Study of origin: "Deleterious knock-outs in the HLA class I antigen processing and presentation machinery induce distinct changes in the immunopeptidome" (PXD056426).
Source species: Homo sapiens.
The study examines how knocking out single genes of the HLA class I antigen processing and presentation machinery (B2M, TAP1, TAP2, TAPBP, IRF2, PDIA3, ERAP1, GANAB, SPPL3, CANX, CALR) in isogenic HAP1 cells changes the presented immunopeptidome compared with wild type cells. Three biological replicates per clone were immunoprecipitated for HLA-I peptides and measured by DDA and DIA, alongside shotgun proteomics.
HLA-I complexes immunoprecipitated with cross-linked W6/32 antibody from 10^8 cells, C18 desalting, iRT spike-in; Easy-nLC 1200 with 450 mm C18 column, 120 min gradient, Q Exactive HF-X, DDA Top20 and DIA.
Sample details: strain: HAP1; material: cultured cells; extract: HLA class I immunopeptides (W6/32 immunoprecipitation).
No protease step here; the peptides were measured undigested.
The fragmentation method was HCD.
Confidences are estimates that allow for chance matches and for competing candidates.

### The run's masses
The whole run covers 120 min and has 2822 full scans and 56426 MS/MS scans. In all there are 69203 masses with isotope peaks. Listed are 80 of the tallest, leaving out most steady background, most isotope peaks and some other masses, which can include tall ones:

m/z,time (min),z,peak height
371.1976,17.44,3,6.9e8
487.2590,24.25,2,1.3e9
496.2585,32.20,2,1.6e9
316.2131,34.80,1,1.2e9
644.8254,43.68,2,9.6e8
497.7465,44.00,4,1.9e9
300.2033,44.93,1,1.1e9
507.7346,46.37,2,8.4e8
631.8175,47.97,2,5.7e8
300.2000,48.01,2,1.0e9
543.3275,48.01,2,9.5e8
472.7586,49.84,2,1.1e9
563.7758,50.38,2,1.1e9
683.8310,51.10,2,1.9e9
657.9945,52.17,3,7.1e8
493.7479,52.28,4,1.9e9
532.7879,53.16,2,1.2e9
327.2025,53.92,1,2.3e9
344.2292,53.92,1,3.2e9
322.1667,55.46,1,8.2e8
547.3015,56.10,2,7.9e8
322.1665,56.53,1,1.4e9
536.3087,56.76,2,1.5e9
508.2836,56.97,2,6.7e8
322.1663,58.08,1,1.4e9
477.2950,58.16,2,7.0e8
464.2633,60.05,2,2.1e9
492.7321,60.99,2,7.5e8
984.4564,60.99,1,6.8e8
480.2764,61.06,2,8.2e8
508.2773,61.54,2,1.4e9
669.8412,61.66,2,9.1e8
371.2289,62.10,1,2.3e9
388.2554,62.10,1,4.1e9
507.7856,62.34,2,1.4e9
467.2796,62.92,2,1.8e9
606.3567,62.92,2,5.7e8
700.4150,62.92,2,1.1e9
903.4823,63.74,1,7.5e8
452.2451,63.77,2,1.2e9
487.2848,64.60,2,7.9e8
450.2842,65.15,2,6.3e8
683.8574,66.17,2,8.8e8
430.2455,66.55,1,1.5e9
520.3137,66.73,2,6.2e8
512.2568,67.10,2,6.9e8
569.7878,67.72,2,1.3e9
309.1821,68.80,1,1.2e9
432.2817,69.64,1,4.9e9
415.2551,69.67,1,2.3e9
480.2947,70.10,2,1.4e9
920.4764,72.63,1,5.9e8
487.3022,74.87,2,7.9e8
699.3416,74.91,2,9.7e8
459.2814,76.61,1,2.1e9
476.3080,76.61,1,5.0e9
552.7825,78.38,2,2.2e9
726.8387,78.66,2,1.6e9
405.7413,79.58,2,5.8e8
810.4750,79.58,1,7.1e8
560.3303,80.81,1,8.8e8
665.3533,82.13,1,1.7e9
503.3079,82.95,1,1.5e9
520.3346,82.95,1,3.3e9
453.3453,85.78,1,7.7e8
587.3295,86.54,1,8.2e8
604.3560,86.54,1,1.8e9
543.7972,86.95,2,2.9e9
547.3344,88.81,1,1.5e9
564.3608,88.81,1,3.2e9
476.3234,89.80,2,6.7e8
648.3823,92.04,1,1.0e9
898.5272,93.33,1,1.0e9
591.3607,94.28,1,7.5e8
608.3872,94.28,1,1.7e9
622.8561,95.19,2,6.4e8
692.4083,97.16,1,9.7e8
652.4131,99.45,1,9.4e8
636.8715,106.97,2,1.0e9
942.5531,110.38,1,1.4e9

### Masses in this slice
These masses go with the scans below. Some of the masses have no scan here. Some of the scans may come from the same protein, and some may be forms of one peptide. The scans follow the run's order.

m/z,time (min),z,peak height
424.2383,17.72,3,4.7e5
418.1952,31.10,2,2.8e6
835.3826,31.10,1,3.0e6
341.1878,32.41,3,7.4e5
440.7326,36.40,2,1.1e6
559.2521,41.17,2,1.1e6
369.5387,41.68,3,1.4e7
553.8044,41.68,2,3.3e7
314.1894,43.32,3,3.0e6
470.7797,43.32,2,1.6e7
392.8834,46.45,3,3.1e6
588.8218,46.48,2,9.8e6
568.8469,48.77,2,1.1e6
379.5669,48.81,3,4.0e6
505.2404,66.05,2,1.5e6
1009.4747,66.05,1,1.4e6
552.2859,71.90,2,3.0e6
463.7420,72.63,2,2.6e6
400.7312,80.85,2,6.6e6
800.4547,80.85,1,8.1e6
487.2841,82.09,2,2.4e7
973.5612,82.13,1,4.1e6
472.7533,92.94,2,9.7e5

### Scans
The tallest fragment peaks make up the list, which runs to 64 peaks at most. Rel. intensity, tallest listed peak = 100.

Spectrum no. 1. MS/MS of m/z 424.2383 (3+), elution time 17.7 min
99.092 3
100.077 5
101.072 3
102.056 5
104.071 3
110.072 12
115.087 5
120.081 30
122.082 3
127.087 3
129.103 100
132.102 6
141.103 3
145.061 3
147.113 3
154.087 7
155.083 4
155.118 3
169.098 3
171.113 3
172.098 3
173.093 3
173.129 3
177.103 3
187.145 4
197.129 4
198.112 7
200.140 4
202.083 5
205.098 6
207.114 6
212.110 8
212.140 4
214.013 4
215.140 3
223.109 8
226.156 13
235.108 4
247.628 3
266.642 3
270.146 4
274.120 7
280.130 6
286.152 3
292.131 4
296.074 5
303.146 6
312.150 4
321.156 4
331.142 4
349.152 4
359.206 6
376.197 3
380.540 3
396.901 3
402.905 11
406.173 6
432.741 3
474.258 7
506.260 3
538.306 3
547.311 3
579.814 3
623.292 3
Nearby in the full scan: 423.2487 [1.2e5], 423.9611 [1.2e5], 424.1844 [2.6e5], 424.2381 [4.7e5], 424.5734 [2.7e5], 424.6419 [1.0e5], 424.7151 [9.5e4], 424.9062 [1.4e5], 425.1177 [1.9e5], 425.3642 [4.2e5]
Sequence: REHAEKLM[Oxidation]KL
Chance of being right: 90%
Runners-up: none found
From: Ferritin heavy chain (FTH1, P02794)
Marked peaks: 132.102 = y1; 286.152 = b2; 212.110 = b3^2+; 247.628 = b4^2+; 623.292 = b5; 312.150 = b5^2+; 376.197 = b6^2+; 432.741 = b7^2+; 506.260 = b8^2+; 303.146 = b5-H2O^2+; 402.905 = p-CH4SO^3+; 102.056 = E immonium; 110.072 = H immonium

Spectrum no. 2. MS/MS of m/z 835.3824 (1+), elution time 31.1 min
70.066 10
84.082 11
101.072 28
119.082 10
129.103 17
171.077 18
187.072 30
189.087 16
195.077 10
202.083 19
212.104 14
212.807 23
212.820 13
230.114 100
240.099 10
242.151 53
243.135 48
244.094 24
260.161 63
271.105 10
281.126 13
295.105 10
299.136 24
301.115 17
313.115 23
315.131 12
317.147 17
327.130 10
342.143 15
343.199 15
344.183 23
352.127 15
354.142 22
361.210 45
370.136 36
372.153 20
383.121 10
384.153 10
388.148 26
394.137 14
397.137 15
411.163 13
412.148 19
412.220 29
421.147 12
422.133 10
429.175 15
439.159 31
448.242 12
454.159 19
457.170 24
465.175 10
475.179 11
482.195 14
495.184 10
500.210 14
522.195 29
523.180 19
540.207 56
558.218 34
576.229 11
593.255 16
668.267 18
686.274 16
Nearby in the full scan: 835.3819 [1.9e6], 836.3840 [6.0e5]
Sequence: GEGGSSTQL
Chance of being right: 99%
Runners-up: none found
From: E3 ubiquitin-protein ligase HUWE1 (HUWE1, Q7Z6Z7)
Marked peaks: 260.161 = y2; 361.210 = y3; 448.242 = y4; 187.072 = b2; 244.094 = b3; 301.115 = b4; 388.148 = b5; 475.179 = b6; 576.229 = b7; 242.151 = y2-H2O; 343.199 = y3-H2O; 370.136 = b5-H2O; 457.170 = b6-H2O; 558.218 = b7-H2O; 686.274 = b8-H2O; 202.083 = int GGS; 299.136 = int STQ-H2O; 317.147 = int STQ; 101.072 = Q immonium

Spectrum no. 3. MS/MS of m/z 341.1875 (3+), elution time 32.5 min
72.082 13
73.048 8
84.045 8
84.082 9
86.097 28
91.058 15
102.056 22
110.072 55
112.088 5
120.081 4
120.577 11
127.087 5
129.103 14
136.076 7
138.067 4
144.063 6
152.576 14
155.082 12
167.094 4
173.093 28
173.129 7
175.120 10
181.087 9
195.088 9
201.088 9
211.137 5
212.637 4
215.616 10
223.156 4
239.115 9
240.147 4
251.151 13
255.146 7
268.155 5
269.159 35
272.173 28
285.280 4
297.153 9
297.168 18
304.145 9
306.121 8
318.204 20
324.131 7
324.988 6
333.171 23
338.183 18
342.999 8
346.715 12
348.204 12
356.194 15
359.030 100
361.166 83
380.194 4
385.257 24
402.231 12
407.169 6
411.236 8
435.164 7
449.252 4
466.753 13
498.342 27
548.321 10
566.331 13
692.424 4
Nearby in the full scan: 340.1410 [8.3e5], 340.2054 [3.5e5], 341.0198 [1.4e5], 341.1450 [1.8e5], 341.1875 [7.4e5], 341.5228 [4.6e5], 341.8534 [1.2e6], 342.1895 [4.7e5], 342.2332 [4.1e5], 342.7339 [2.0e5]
Sequence: AEEGHIIPR
Chance of being right: 99%
Runners-up: none found
From: Tyrosyl-DNA phosphodiesterase 2 (TDP2, O95551)
Marked peaks: 175.120 = y1; 272.173 = y2; 385.257 = y3; 498.342 = y4; 318.204 = y5^2+; 692.424 = y6; 346.715 = y6^2+; 411.236 = y7^2+; 201.088 = b2; 255.146 = y2-NH3; 402.231 = y7-H2O^2+; 466.753 = y8-H2O^2+; 173.093 = a2; 306.121 = int EGH-H2O; 324.131 = int EGH; 84.045 = E-H2O immonium; 86.097 = L/I immonium; 102.056 = E immonium; 110.072 = H immonium; 112.088 = R-NH3 immonium

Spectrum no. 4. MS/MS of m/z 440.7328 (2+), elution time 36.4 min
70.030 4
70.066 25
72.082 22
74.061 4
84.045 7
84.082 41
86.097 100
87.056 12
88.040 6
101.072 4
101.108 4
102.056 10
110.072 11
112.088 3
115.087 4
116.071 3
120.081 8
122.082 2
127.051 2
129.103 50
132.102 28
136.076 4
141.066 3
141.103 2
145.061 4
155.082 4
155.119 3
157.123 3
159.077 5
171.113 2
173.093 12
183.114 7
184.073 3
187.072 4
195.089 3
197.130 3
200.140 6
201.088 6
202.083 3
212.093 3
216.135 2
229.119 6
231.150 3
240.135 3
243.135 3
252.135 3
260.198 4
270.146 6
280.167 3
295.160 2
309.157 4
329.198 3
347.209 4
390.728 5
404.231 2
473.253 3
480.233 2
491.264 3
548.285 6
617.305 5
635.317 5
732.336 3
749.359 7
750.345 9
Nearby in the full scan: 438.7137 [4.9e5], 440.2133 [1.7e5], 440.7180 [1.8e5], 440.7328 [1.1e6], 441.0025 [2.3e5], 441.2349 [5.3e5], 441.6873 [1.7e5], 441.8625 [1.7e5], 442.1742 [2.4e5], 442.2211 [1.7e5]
Sequence: KAFGSGSNL
Chance of being right: 99%
Runners-up: none found
From: Zinc finger protein 345 (ZNF345, Q14585)
Marked peaks: 132.102 = y1; 200.140 = b2; 347.209 = b3; 404.231 = b4; 491.264 = b5; 548.285 = b6; 635.317 = b7; 749.359 = b8; 229.119 = y2-NH3; 183.114 = b2-NH3; 329.198 = b3-H2O; 473.253 = b5-H2O; 617.305 = b7-H2O; 309.157 = b7-H2O^2+; 732.336 = b8-NH3; 101.108 = a1; 184.073 = int GSG-H2O; 202.083 = int GSG; 84.082 = K-NH3 immonium; 86.097 = L/I immonium; 87.056 = N immonium; 120.081 = F immonium

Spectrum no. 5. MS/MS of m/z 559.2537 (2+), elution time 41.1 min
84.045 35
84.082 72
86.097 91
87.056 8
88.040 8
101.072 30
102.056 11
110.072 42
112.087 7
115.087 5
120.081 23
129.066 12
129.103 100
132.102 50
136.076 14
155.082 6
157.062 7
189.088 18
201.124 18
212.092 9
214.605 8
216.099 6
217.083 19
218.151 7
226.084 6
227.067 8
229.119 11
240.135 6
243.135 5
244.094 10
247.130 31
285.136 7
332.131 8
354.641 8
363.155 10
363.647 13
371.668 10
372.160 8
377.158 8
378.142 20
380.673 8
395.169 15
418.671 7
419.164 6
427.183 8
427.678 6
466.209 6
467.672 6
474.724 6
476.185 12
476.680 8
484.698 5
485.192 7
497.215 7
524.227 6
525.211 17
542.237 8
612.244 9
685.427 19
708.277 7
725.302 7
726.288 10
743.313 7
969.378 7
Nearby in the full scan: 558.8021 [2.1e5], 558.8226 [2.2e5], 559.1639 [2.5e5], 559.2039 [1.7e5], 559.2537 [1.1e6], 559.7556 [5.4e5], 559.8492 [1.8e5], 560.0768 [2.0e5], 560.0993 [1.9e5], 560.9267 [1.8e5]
Sequence: QEHFSNQDL
Chance of being right: 99%
Runners-up: none found
From: BRCA1-A complex subunit Abraxas 1 (ABRAXAS1, Q6UWZ7)
Marked peaks: 132.102 = y1; 247.130 = y2; 395.169 = b3; 542.237 = b4; 743.313 = b6; 372.160 = b6^2+; 229.119 = y2-H2O; 377.158 = b3-H2O; 378.142 = b3-NH3; 524.227 = b4-H2O; 525.211 = b4-NH3; 612.244 = b5-NH3; 725.302 = b6-H2O; 726.288 = b6-NH3; 363.155 = b6-H2O^2+; 363.647 = b6-NH3^2+; 427.183 = b7-H2O^2+; 427.678 = b7-NH3^2+; 969.378 = b8-NH3; 484.698 = b8-H2O^2+; 485.192 = b8-NH3^2+; 101.072 = a1; 216.099 = int QD-CO; 244.094 = int QD; 285.136 = int HF; 84.045 = E-H2O immonium; 86.097 = L/I immonium; 87.056 = N immonium; 88.040 = D immonium; 102.056 = E immonium; 110.072 = H immonium; 120.081 = F immonium

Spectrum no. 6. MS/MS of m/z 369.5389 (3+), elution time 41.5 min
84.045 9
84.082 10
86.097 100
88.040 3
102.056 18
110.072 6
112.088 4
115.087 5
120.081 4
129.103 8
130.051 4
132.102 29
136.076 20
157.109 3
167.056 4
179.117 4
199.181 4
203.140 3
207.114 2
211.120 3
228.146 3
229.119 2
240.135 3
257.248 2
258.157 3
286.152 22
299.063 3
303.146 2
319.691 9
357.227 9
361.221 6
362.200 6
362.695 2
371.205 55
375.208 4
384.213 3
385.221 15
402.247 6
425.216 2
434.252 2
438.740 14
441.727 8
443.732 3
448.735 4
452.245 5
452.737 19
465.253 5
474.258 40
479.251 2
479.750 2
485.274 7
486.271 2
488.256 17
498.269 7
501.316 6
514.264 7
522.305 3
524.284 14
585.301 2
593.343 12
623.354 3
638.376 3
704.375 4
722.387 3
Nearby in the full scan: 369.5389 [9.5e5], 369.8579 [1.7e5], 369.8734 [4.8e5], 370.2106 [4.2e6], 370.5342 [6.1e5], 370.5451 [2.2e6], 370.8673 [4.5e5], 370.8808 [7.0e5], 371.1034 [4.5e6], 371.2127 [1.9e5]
Sequence: REVEARYAL
Chance of being right: 99%
Runners-up: none found
From: Keratin, type I cytoskeletal 18 (KRT18, P05783) (or a close relative)
Marked peaks: 132.102 = y1; 203.140 = y2; 522.305 = y4; 593.343 = y5; 722.387 = y6; 286.152 = b2; 385.221 = b3; 514.264 = b4; 585.301 = b5; 371.205 = b6^2+; 452.737 = b7^2+; 488.256 = b8^2+; 704.375 = y6-H2O; 362.200 = b6-H2O^2+; 362.695 = b6-NH3^2+; 443.732 = b7-H2O^2+; 479.251 = b8-H2O^2+; 258.157 = a2; 357.227 = a3; 486.271 = a4; 228.146 = int AR; 229.119 = int EV; 84.045 = E-H2O immonium; 86.097 = L/I immonium; 102.056 = E immonium; 112.088 = R-NH3 immonium; 136.076 = Y immonium; 479.750 = b8-H2O^2+ iso1

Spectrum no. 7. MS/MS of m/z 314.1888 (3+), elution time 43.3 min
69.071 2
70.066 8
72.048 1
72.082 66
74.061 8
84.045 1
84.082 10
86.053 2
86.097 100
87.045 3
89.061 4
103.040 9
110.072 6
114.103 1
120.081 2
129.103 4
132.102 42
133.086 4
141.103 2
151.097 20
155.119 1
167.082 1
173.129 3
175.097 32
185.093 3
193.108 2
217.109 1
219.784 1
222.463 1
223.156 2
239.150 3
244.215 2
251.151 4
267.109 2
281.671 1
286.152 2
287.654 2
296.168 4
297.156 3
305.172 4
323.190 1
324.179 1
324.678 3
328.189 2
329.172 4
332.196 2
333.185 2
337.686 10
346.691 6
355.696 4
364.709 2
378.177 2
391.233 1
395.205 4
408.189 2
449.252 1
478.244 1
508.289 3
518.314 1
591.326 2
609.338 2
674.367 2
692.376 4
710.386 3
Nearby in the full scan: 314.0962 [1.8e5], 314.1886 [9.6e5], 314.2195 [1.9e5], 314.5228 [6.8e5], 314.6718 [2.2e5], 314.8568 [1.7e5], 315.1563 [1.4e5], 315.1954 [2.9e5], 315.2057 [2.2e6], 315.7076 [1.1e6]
Sequence: KEHLTTVL
Chance of being right: 99%
Runners-up: none found
From: Origin recognition complex subunit 3 (ORC3, Q9UBD5)
Marked peaks: 132.102 = y1; 395.205 = b3; 508.289 = b4; 609.338 = b5; 305.172 = b5^2+; 710.386 = b6; 355.696 = b6^2+; 378.177 = b3-NH3; 591.326 = b5-H2O; 296.168 = b5-H2O^2+; 692.376 = b6-H2O; 346.691 = b6-H2O^2+; 223.156 = int HL-CO; 251.151 = int HL; 267.109 = int EH; 72.082 = V immonium; 74.061 = T immonium; 84.045 = E-H2O immonium; 84.082 = K-NH3 immonium; 86.097 = L/I immonium; 110.072 = H immonium

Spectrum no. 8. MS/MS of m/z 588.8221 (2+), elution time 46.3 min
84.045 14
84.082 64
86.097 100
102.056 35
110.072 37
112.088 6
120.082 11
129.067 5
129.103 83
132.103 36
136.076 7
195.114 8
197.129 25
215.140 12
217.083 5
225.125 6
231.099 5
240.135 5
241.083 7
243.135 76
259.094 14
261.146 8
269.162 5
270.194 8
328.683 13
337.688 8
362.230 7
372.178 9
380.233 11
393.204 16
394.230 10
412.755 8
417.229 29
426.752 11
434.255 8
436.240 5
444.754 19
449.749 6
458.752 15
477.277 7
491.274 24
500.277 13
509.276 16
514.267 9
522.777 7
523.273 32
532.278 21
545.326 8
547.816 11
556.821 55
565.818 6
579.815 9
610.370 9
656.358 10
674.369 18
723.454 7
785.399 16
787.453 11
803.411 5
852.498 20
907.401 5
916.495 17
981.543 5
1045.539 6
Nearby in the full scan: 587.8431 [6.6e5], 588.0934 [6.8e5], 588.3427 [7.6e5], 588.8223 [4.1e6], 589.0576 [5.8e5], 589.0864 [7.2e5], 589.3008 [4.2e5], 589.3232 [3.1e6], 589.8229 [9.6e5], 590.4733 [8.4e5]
Sequence: RLM[Oxidation]KELEEI
Chance of being right: 99%
Runners-up: none found
From: Ubiquitin-conjugating enzyme E2 L3 (UBE2L3, P68036) (or a close relative)
Marked peaks: 132.103 = y1; 261.146 = y2; 270.194 = b2; 417.229 = b3; 545.326 = b4; 674.369 = b5; 337.688 = b5^2+; 787.453 = b6; 394.230 = b6^2+; 916.495 = b7; 458.752 = b7^2+; 1045.539 = b8; 523.273 = b8^2+; 243.135 = y2-H2O; 372.178 = y3-H2O; 610.370 = b5-CH4SO; 656.358 = b5-H2O; 328.683 = b5-H2O^2+; 723.454 = b6-CH4SO; 852.498 = b7-CH4SO; 449.749 = b7-H2O^2+; 981.543 = b8-CH4SO; 514.267 = b8-H2O^2+; 556.821 = p-CH4SO^2+; 579.815 = p-H2O^2+; 500.277 = int KELE; 84.045 = E-H2O immonium; 84.082 = K-NH3 immonium; 86.097 = L/I immonium; 102.056 = E immonium; 112.088 = R-NH3 immonium

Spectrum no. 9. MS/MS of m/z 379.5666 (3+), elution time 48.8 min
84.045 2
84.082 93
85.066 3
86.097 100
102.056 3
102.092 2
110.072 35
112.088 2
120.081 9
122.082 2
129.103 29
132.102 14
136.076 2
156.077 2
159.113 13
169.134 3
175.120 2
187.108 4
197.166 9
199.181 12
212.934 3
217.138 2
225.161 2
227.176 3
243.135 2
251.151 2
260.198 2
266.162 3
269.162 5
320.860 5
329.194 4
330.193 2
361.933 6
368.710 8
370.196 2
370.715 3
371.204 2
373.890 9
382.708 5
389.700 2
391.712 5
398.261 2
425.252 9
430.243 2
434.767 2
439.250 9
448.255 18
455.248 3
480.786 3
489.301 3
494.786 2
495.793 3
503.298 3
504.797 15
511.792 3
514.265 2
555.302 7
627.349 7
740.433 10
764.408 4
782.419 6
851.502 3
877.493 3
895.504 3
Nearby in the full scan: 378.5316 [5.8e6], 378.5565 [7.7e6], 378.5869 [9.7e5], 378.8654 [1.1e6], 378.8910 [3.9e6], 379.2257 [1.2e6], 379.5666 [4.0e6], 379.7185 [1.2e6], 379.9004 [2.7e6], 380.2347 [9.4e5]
Sequence: KIIERLDHL
Chance of being right: 99%
Runners-up: none found
From: Polypeptide N-acetylgalactosaminyltransferase 18 (GALNT18, Q6P9A2)
Marked peaks: 132.102 = y1; 269.162 = y2; 782.419 = y6; 391.712 = y6^2+; 895.504 = y7; 448.255 = y7^2+; 504.797 = y8^2+; 434.767 = b7^2+; 503.298 = b8^2+; 251.151 = y2-H2O; 764.408 = y6-H2O; 382.708 = y6-H2O^2+; 877.493 = y7-H2O; 439.250 = y7-H2O^2+; 495.793 = y8-H2O^2+; 225.161 = b2-NH3; 169.134 = b3-H2O^2+; 851.502 = b7-NH3; 494.786 = b8-NH3^2+; 373.890 = p-NH3^3+; 199.181 = int II-CO; 227.176 = int II; 243.135 = int IE; 514.265 = int ERLD; 84.045 = E-H2O immonium; 84.082 = K-NH3 immonium; 86.097 = L/I immonium; 102.056 = E immonium; 110.072 = H immonium; 112.088 = R-NH3 immonium

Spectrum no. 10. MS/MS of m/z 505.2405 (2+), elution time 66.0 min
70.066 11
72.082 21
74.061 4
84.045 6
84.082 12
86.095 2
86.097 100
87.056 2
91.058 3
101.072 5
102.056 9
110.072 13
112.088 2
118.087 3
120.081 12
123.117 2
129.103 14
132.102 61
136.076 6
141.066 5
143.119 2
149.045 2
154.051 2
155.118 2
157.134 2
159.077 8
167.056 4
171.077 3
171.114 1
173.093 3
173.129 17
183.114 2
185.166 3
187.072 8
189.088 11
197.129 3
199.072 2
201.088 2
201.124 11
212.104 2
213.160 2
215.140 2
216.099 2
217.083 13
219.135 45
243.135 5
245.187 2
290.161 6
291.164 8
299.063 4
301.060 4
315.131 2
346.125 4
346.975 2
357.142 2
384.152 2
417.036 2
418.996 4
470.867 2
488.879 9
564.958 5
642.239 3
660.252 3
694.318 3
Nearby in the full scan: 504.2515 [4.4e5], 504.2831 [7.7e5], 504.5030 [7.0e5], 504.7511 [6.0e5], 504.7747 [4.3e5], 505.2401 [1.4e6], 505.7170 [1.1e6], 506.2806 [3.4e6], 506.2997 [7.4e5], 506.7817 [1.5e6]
Sequence: SEESGTSISL
Chance of being right: 90%
Runners-up: none found
From: Adrenocortical dysplasia protein homolog (ACD, Q96AP0)
Marked peaks: 132.102 = y1; 219.135 = y2; 217.083 = b2; 346.125 = b3; 201.124 = y2-H2O; 199.072 = b2-H2O; 660.252 = b7-H2O; 189.088 = a2; 141.066 = int GT-H2O; 159.077 = int GT; 74.061 = T immonium; 84.045 = E-H2O immonium; 86.097 = L/I immonium; 102.056 = E immonium

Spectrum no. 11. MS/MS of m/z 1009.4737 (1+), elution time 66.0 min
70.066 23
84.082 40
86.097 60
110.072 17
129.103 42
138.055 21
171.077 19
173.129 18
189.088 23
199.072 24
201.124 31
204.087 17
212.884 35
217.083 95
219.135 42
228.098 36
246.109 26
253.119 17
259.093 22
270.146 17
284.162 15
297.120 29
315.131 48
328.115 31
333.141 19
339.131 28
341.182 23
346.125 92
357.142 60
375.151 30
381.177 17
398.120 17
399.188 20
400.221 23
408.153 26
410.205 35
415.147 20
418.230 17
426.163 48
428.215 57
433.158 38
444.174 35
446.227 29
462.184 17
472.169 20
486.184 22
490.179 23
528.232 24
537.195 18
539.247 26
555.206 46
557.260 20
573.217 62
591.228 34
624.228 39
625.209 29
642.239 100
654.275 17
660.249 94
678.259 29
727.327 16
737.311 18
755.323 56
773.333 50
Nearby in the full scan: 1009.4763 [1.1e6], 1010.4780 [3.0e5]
The same neutral mass as scan 10, at another charge and at about the same time. The peaks in common include scan 10's b2, b3 and y2.
Sequence: SEESGTSISL
Chance of being right: 99%
Runners-up: none found
From: Adrenocortical dysplasia protein homolog (ACD, Q96AP0)
Marked peaks: 219.135 = y2; 217.083 = b2; 346.125 = b3; 433.158 = b4; 490.179 = b5; 591.228 = b6; 678.259 = b7; 201.124 = y2-H2O; 472.169 = b5-H2O; 573.217 = b6-H2O; 660.249 = b7-H2O; 773.333 = b8-H2O; 189.088 = a2; 462.184 = a5; 228.098 = int SGT-H2O; 246.109 = int SGT; 333.141 = int SGTS; 375.151 = int ESGT; 86.097 = L/I immonium

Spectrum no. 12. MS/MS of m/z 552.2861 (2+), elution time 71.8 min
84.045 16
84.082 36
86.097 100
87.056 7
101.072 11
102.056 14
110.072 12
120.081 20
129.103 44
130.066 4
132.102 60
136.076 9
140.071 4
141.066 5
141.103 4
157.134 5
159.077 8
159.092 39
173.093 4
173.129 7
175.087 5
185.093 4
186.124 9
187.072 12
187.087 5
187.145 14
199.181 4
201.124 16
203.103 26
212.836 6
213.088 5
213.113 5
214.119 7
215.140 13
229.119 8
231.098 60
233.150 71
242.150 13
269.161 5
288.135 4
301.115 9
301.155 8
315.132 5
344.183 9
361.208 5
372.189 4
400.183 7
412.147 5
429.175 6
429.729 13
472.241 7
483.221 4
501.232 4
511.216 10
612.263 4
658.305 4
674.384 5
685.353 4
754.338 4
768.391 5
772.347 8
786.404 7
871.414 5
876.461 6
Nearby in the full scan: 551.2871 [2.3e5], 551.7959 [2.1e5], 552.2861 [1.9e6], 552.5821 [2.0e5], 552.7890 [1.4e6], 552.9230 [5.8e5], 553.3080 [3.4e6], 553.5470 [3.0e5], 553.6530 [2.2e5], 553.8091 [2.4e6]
Sequence: TEIQGENVTL
Chance of being right: 99%
Runners-up: none found
From: CREB-binding protein (CREBBP, Q92793)
Marked peaks: 132.102 = y1; 233.150 = y2; 231.098 = b2; 344.183 = b3; 472.241 = b4; 658.305 = b6; 772.347 = b7; 871.414 = b8; 215.140 = y2-H2O; 213.088 = b2-H2O; 754.338 = b7-H2O; 203.103 = a2; 159.077 = int GE-CO; 173.129 = int VT-CO; 186.124 = int NV-CO; 187.072 = int GE; 201.124 = int VT; 214.119 = int NV; 242.150 = int IQ; 301.115 = int GEN; 315.132 = int QGE; 400.183 = int GENV; 429.175 = int QGEN; 84.045 = E-H2O immonium; 86.097 = L/I immonium; 87.056 = N immonium; 101.072 = Q immonium; 102.056 = E immonium

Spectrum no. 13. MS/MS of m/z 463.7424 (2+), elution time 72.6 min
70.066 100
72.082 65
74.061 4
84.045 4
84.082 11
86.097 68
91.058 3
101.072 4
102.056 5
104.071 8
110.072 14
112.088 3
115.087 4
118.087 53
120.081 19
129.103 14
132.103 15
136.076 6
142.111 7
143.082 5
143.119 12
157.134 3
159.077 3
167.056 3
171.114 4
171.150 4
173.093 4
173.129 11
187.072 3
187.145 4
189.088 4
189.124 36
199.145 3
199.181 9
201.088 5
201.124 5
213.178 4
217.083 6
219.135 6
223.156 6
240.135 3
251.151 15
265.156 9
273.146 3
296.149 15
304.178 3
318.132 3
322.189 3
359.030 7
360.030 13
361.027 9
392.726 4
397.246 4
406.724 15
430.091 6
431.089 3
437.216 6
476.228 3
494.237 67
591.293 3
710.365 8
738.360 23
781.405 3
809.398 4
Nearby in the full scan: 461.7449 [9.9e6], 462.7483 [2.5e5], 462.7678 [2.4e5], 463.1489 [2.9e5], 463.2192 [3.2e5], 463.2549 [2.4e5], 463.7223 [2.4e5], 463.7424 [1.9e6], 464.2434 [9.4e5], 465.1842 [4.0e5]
Sequence: HLADGPFAV
Chance of being right: 99%
Runners-up: none found
From: E3 ubiquitin-protein ligase HUWE1 (HUWE1, Q7Z6Z7)
Marked peaks: 118.087 = y1; 189.124 = y2; 251.151 = b2; 322.189 = b3; 437.216 = b4; 494.237 = b5; 591.293 = b6; 296.149 = b6^2+; 738.360 = b7; 809.398 = b8; 171.114 = y2-H2O; 304.178 = b3-H2O; 476.228 = b5-H2O; 223.156 = a2; 710.365 = a7; 781.405 = a8; 159.077 = int AD-CO; 187.072 = int AD; 70.066 = P immonium; 72.082 = V immonium; 86.097 = L/I immonium; 110.072 = H immonium; 120.081 = F immonium

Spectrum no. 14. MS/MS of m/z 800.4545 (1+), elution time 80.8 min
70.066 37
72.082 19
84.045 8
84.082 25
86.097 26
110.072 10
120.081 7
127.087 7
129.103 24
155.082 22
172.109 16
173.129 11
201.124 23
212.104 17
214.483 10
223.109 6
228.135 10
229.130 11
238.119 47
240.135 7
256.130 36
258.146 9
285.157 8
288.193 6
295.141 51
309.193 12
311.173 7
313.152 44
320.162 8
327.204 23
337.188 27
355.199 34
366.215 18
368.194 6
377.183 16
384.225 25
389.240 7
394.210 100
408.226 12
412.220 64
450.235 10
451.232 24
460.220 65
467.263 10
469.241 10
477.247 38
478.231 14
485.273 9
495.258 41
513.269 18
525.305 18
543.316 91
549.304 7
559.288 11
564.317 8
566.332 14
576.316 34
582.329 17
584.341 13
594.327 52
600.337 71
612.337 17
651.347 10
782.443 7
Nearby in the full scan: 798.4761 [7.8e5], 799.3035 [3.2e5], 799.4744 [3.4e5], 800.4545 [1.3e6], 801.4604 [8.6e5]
Sequence: SLGPGTVGI
Chance of being right: 99%
Runners-up: none found
From: Gamma-secretase subunit APH-1B (APH1B, Q8WW43)
Marked peaks: 288.193 = y3; 389.240 = y4; 543.316 = y6; 600.337 = y7; 201.124 = b2; 258.146 = b3; 355.199 = b4; 412.220 = b5; 513.269 = b6; 612.337 = b7; 525.305 = y6-H2O; 582.329 = y7-H2O; 337.188 = b4-H2O; 394.210 = b5-H2O; 495.258 = b6-H2O; 594.327 = b7-H2O; 651.347 = b8-H2O; 173.129 = a2; 327.204 = a4; 384.225 = a5; 485.273 = a6; 584.341 = a7; 782.443 = p-H2O; 127.087 = int GP-CO; 155.082 = int GP; 212.104 = int GPG; 238.119 = int PGT-H2O; 256.130 = int PGT; 313.152 = int GPGT; 70.066 = P immonium; 72.082 = V immonium; 86.097 = L/I immonium

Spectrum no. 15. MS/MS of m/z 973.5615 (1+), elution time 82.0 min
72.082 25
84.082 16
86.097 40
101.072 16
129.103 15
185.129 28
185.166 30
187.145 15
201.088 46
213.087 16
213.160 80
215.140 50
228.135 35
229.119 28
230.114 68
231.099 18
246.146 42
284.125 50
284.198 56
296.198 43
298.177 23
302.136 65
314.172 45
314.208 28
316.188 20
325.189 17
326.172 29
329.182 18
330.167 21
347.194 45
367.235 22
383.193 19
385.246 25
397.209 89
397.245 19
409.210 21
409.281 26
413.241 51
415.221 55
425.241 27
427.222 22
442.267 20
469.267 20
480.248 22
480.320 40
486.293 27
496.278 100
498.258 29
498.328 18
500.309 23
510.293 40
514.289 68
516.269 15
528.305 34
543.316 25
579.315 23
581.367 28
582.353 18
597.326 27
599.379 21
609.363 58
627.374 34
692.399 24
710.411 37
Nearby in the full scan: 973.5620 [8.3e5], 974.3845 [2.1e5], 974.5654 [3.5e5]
Sequence: VLAETLTQV
Chance of being right: 98%
Runners-up: none found
From: CREB-binding protein (CREBBP, Q92793)
Marked peaks: 246.146 = y2; 347.194 = y3; 213.160 = b2; 284.198 = b3; 413.241 = b4; 514.289 = b5; 627.374 = b6; 228.135 = y2-H2O; 329.182 = y3-H2O; 442.267 = y4-H2O; 543.316 = y5-H2O; 496.278 = b5-H2O; 609.363 = b6-H2O; 710.411 = b7-H2O; 185.166 = a2; 385.246 = a4; 486.293 = a5; 599.379 = a6; 284.125 = int AET-H2O; 298.177 = int TLT-H2O; 302.136 = int AET; 314.172 = int LAE; 316.188 = int TLT; 415.221 = int LAET; 72.082 = V immonium; 86.097 = L/I immonium; 101.072 = Q immonium

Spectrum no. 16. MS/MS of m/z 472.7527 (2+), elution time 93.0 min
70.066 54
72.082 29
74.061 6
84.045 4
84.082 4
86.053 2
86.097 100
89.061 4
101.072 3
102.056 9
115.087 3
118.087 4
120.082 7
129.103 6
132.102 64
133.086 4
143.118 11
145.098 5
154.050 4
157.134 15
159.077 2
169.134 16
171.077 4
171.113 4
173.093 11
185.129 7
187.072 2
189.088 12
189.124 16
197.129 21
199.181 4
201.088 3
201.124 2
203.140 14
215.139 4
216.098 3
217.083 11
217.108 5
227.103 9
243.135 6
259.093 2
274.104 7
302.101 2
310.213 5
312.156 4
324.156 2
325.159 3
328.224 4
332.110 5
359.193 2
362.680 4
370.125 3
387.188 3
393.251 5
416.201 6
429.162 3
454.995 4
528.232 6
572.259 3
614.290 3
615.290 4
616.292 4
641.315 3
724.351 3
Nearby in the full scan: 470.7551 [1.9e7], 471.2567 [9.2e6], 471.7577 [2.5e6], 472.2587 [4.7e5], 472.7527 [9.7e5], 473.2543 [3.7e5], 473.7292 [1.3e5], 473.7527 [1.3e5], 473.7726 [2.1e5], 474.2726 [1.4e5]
Sequence: SEDPVLTAL
Chance of being right: 99%
Runners-up: none found
From: Short transient receptor potential channel 3 (TRPC3, Q13507) (or a close relative)
Marked peaks: 132.102 = y1; 203.140 = y2; 217.083 = b2; 332.110 = b3; 429.162 = b4; 528.232 = b5; 641.315 = b6; 185.129 = y2-H2O; 724.351 = b7-H2O; 189.088 = a2; 145.098 = int TA-CO; 169.134 = int PV-CO; 173.093 = int TA; 197.129 = int PV; 215.139 = int LT; 310.213 = int PVL; 312.156 = int DPV; 70.066 = P immonium; 72.082 = V immonium; 74.061 = T immonium; 84.045 = E-H2O immonium; 86.097 = L/I immonium; 102.056 = E immonium

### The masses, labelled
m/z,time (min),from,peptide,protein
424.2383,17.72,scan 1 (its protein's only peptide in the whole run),REHAEKLM[Oxidation]KL,FTH1 (rests on one peptide)
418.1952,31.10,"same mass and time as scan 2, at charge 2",GEGGSSTQL,HUWE1
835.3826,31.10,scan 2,GEGGSSTQL,HUWE1
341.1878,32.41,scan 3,AEEGHIIPR,TDP2
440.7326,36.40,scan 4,KAFGSGSNL,ZNF345
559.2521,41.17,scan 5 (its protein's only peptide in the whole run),QEHFSNQDL,ABRAXAS1 (rests on one peptide)
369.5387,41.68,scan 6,REVEARYAL,KRT18 (or a close relative)
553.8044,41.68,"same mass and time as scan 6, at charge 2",REVEARYAL,KRT18 (or a close relative)
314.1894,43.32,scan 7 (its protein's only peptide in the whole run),KEHLTTVL,ORC3 (rests on one peptide)
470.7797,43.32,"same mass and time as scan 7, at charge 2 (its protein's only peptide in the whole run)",KEHLTTVL,ORC3 (rests on one peptide)
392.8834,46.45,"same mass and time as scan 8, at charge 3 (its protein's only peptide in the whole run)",RLM[Oxidation]KELEEI,UBE2L3 (or a close relative) (rests on one peptide)
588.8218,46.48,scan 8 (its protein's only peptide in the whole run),RLM[Oxidation]KELEEI,UBE2L3 (or a close relative) (rests on one peptide)
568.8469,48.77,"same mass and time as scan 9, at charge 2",KIIERLDHL,GALNT18
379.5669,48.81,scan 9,KIIERLDHL,GALNT18
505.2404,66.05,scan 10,SEESGTSISL,ACD
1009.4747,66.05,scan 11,SEESGTSISL,ACD
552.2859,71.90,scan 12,TEIQGENVTL,CREBBP
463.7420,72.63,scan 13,HLADGPFAV,HUWE1
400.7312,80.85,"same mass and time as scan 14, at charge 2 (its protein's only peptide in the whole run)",SLGPGTVGI,APH1B (rests on one peptide)
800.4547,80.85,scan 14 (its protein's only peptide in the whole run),SLGPGTVGI,APH1B (rests on one peptide)
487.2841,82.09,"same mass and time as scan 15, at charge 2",VLAETLTQV,CREBBP
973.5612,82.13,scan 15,VLAETLTQV,CREBBP
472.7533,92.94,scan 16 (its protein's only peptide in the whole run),SEDPVLTAL,TRPC3 (or a close relative) (rests on one peptide)

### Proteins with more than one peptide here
- Scans 2 and 13: 2 peptides of E3 ubiquitin-protein ligase HUWE1 (HUWE1, Q7Z6Z7). These scans cover residues 2792-2800 and 3976-3984 of its 4374 residues.
- Scans 12 and 15: 2 peptides of CREB-binding protein (CREBBP, Q92793). These scans cover residues 238-246 and 1242-1251 of its 2442 residues.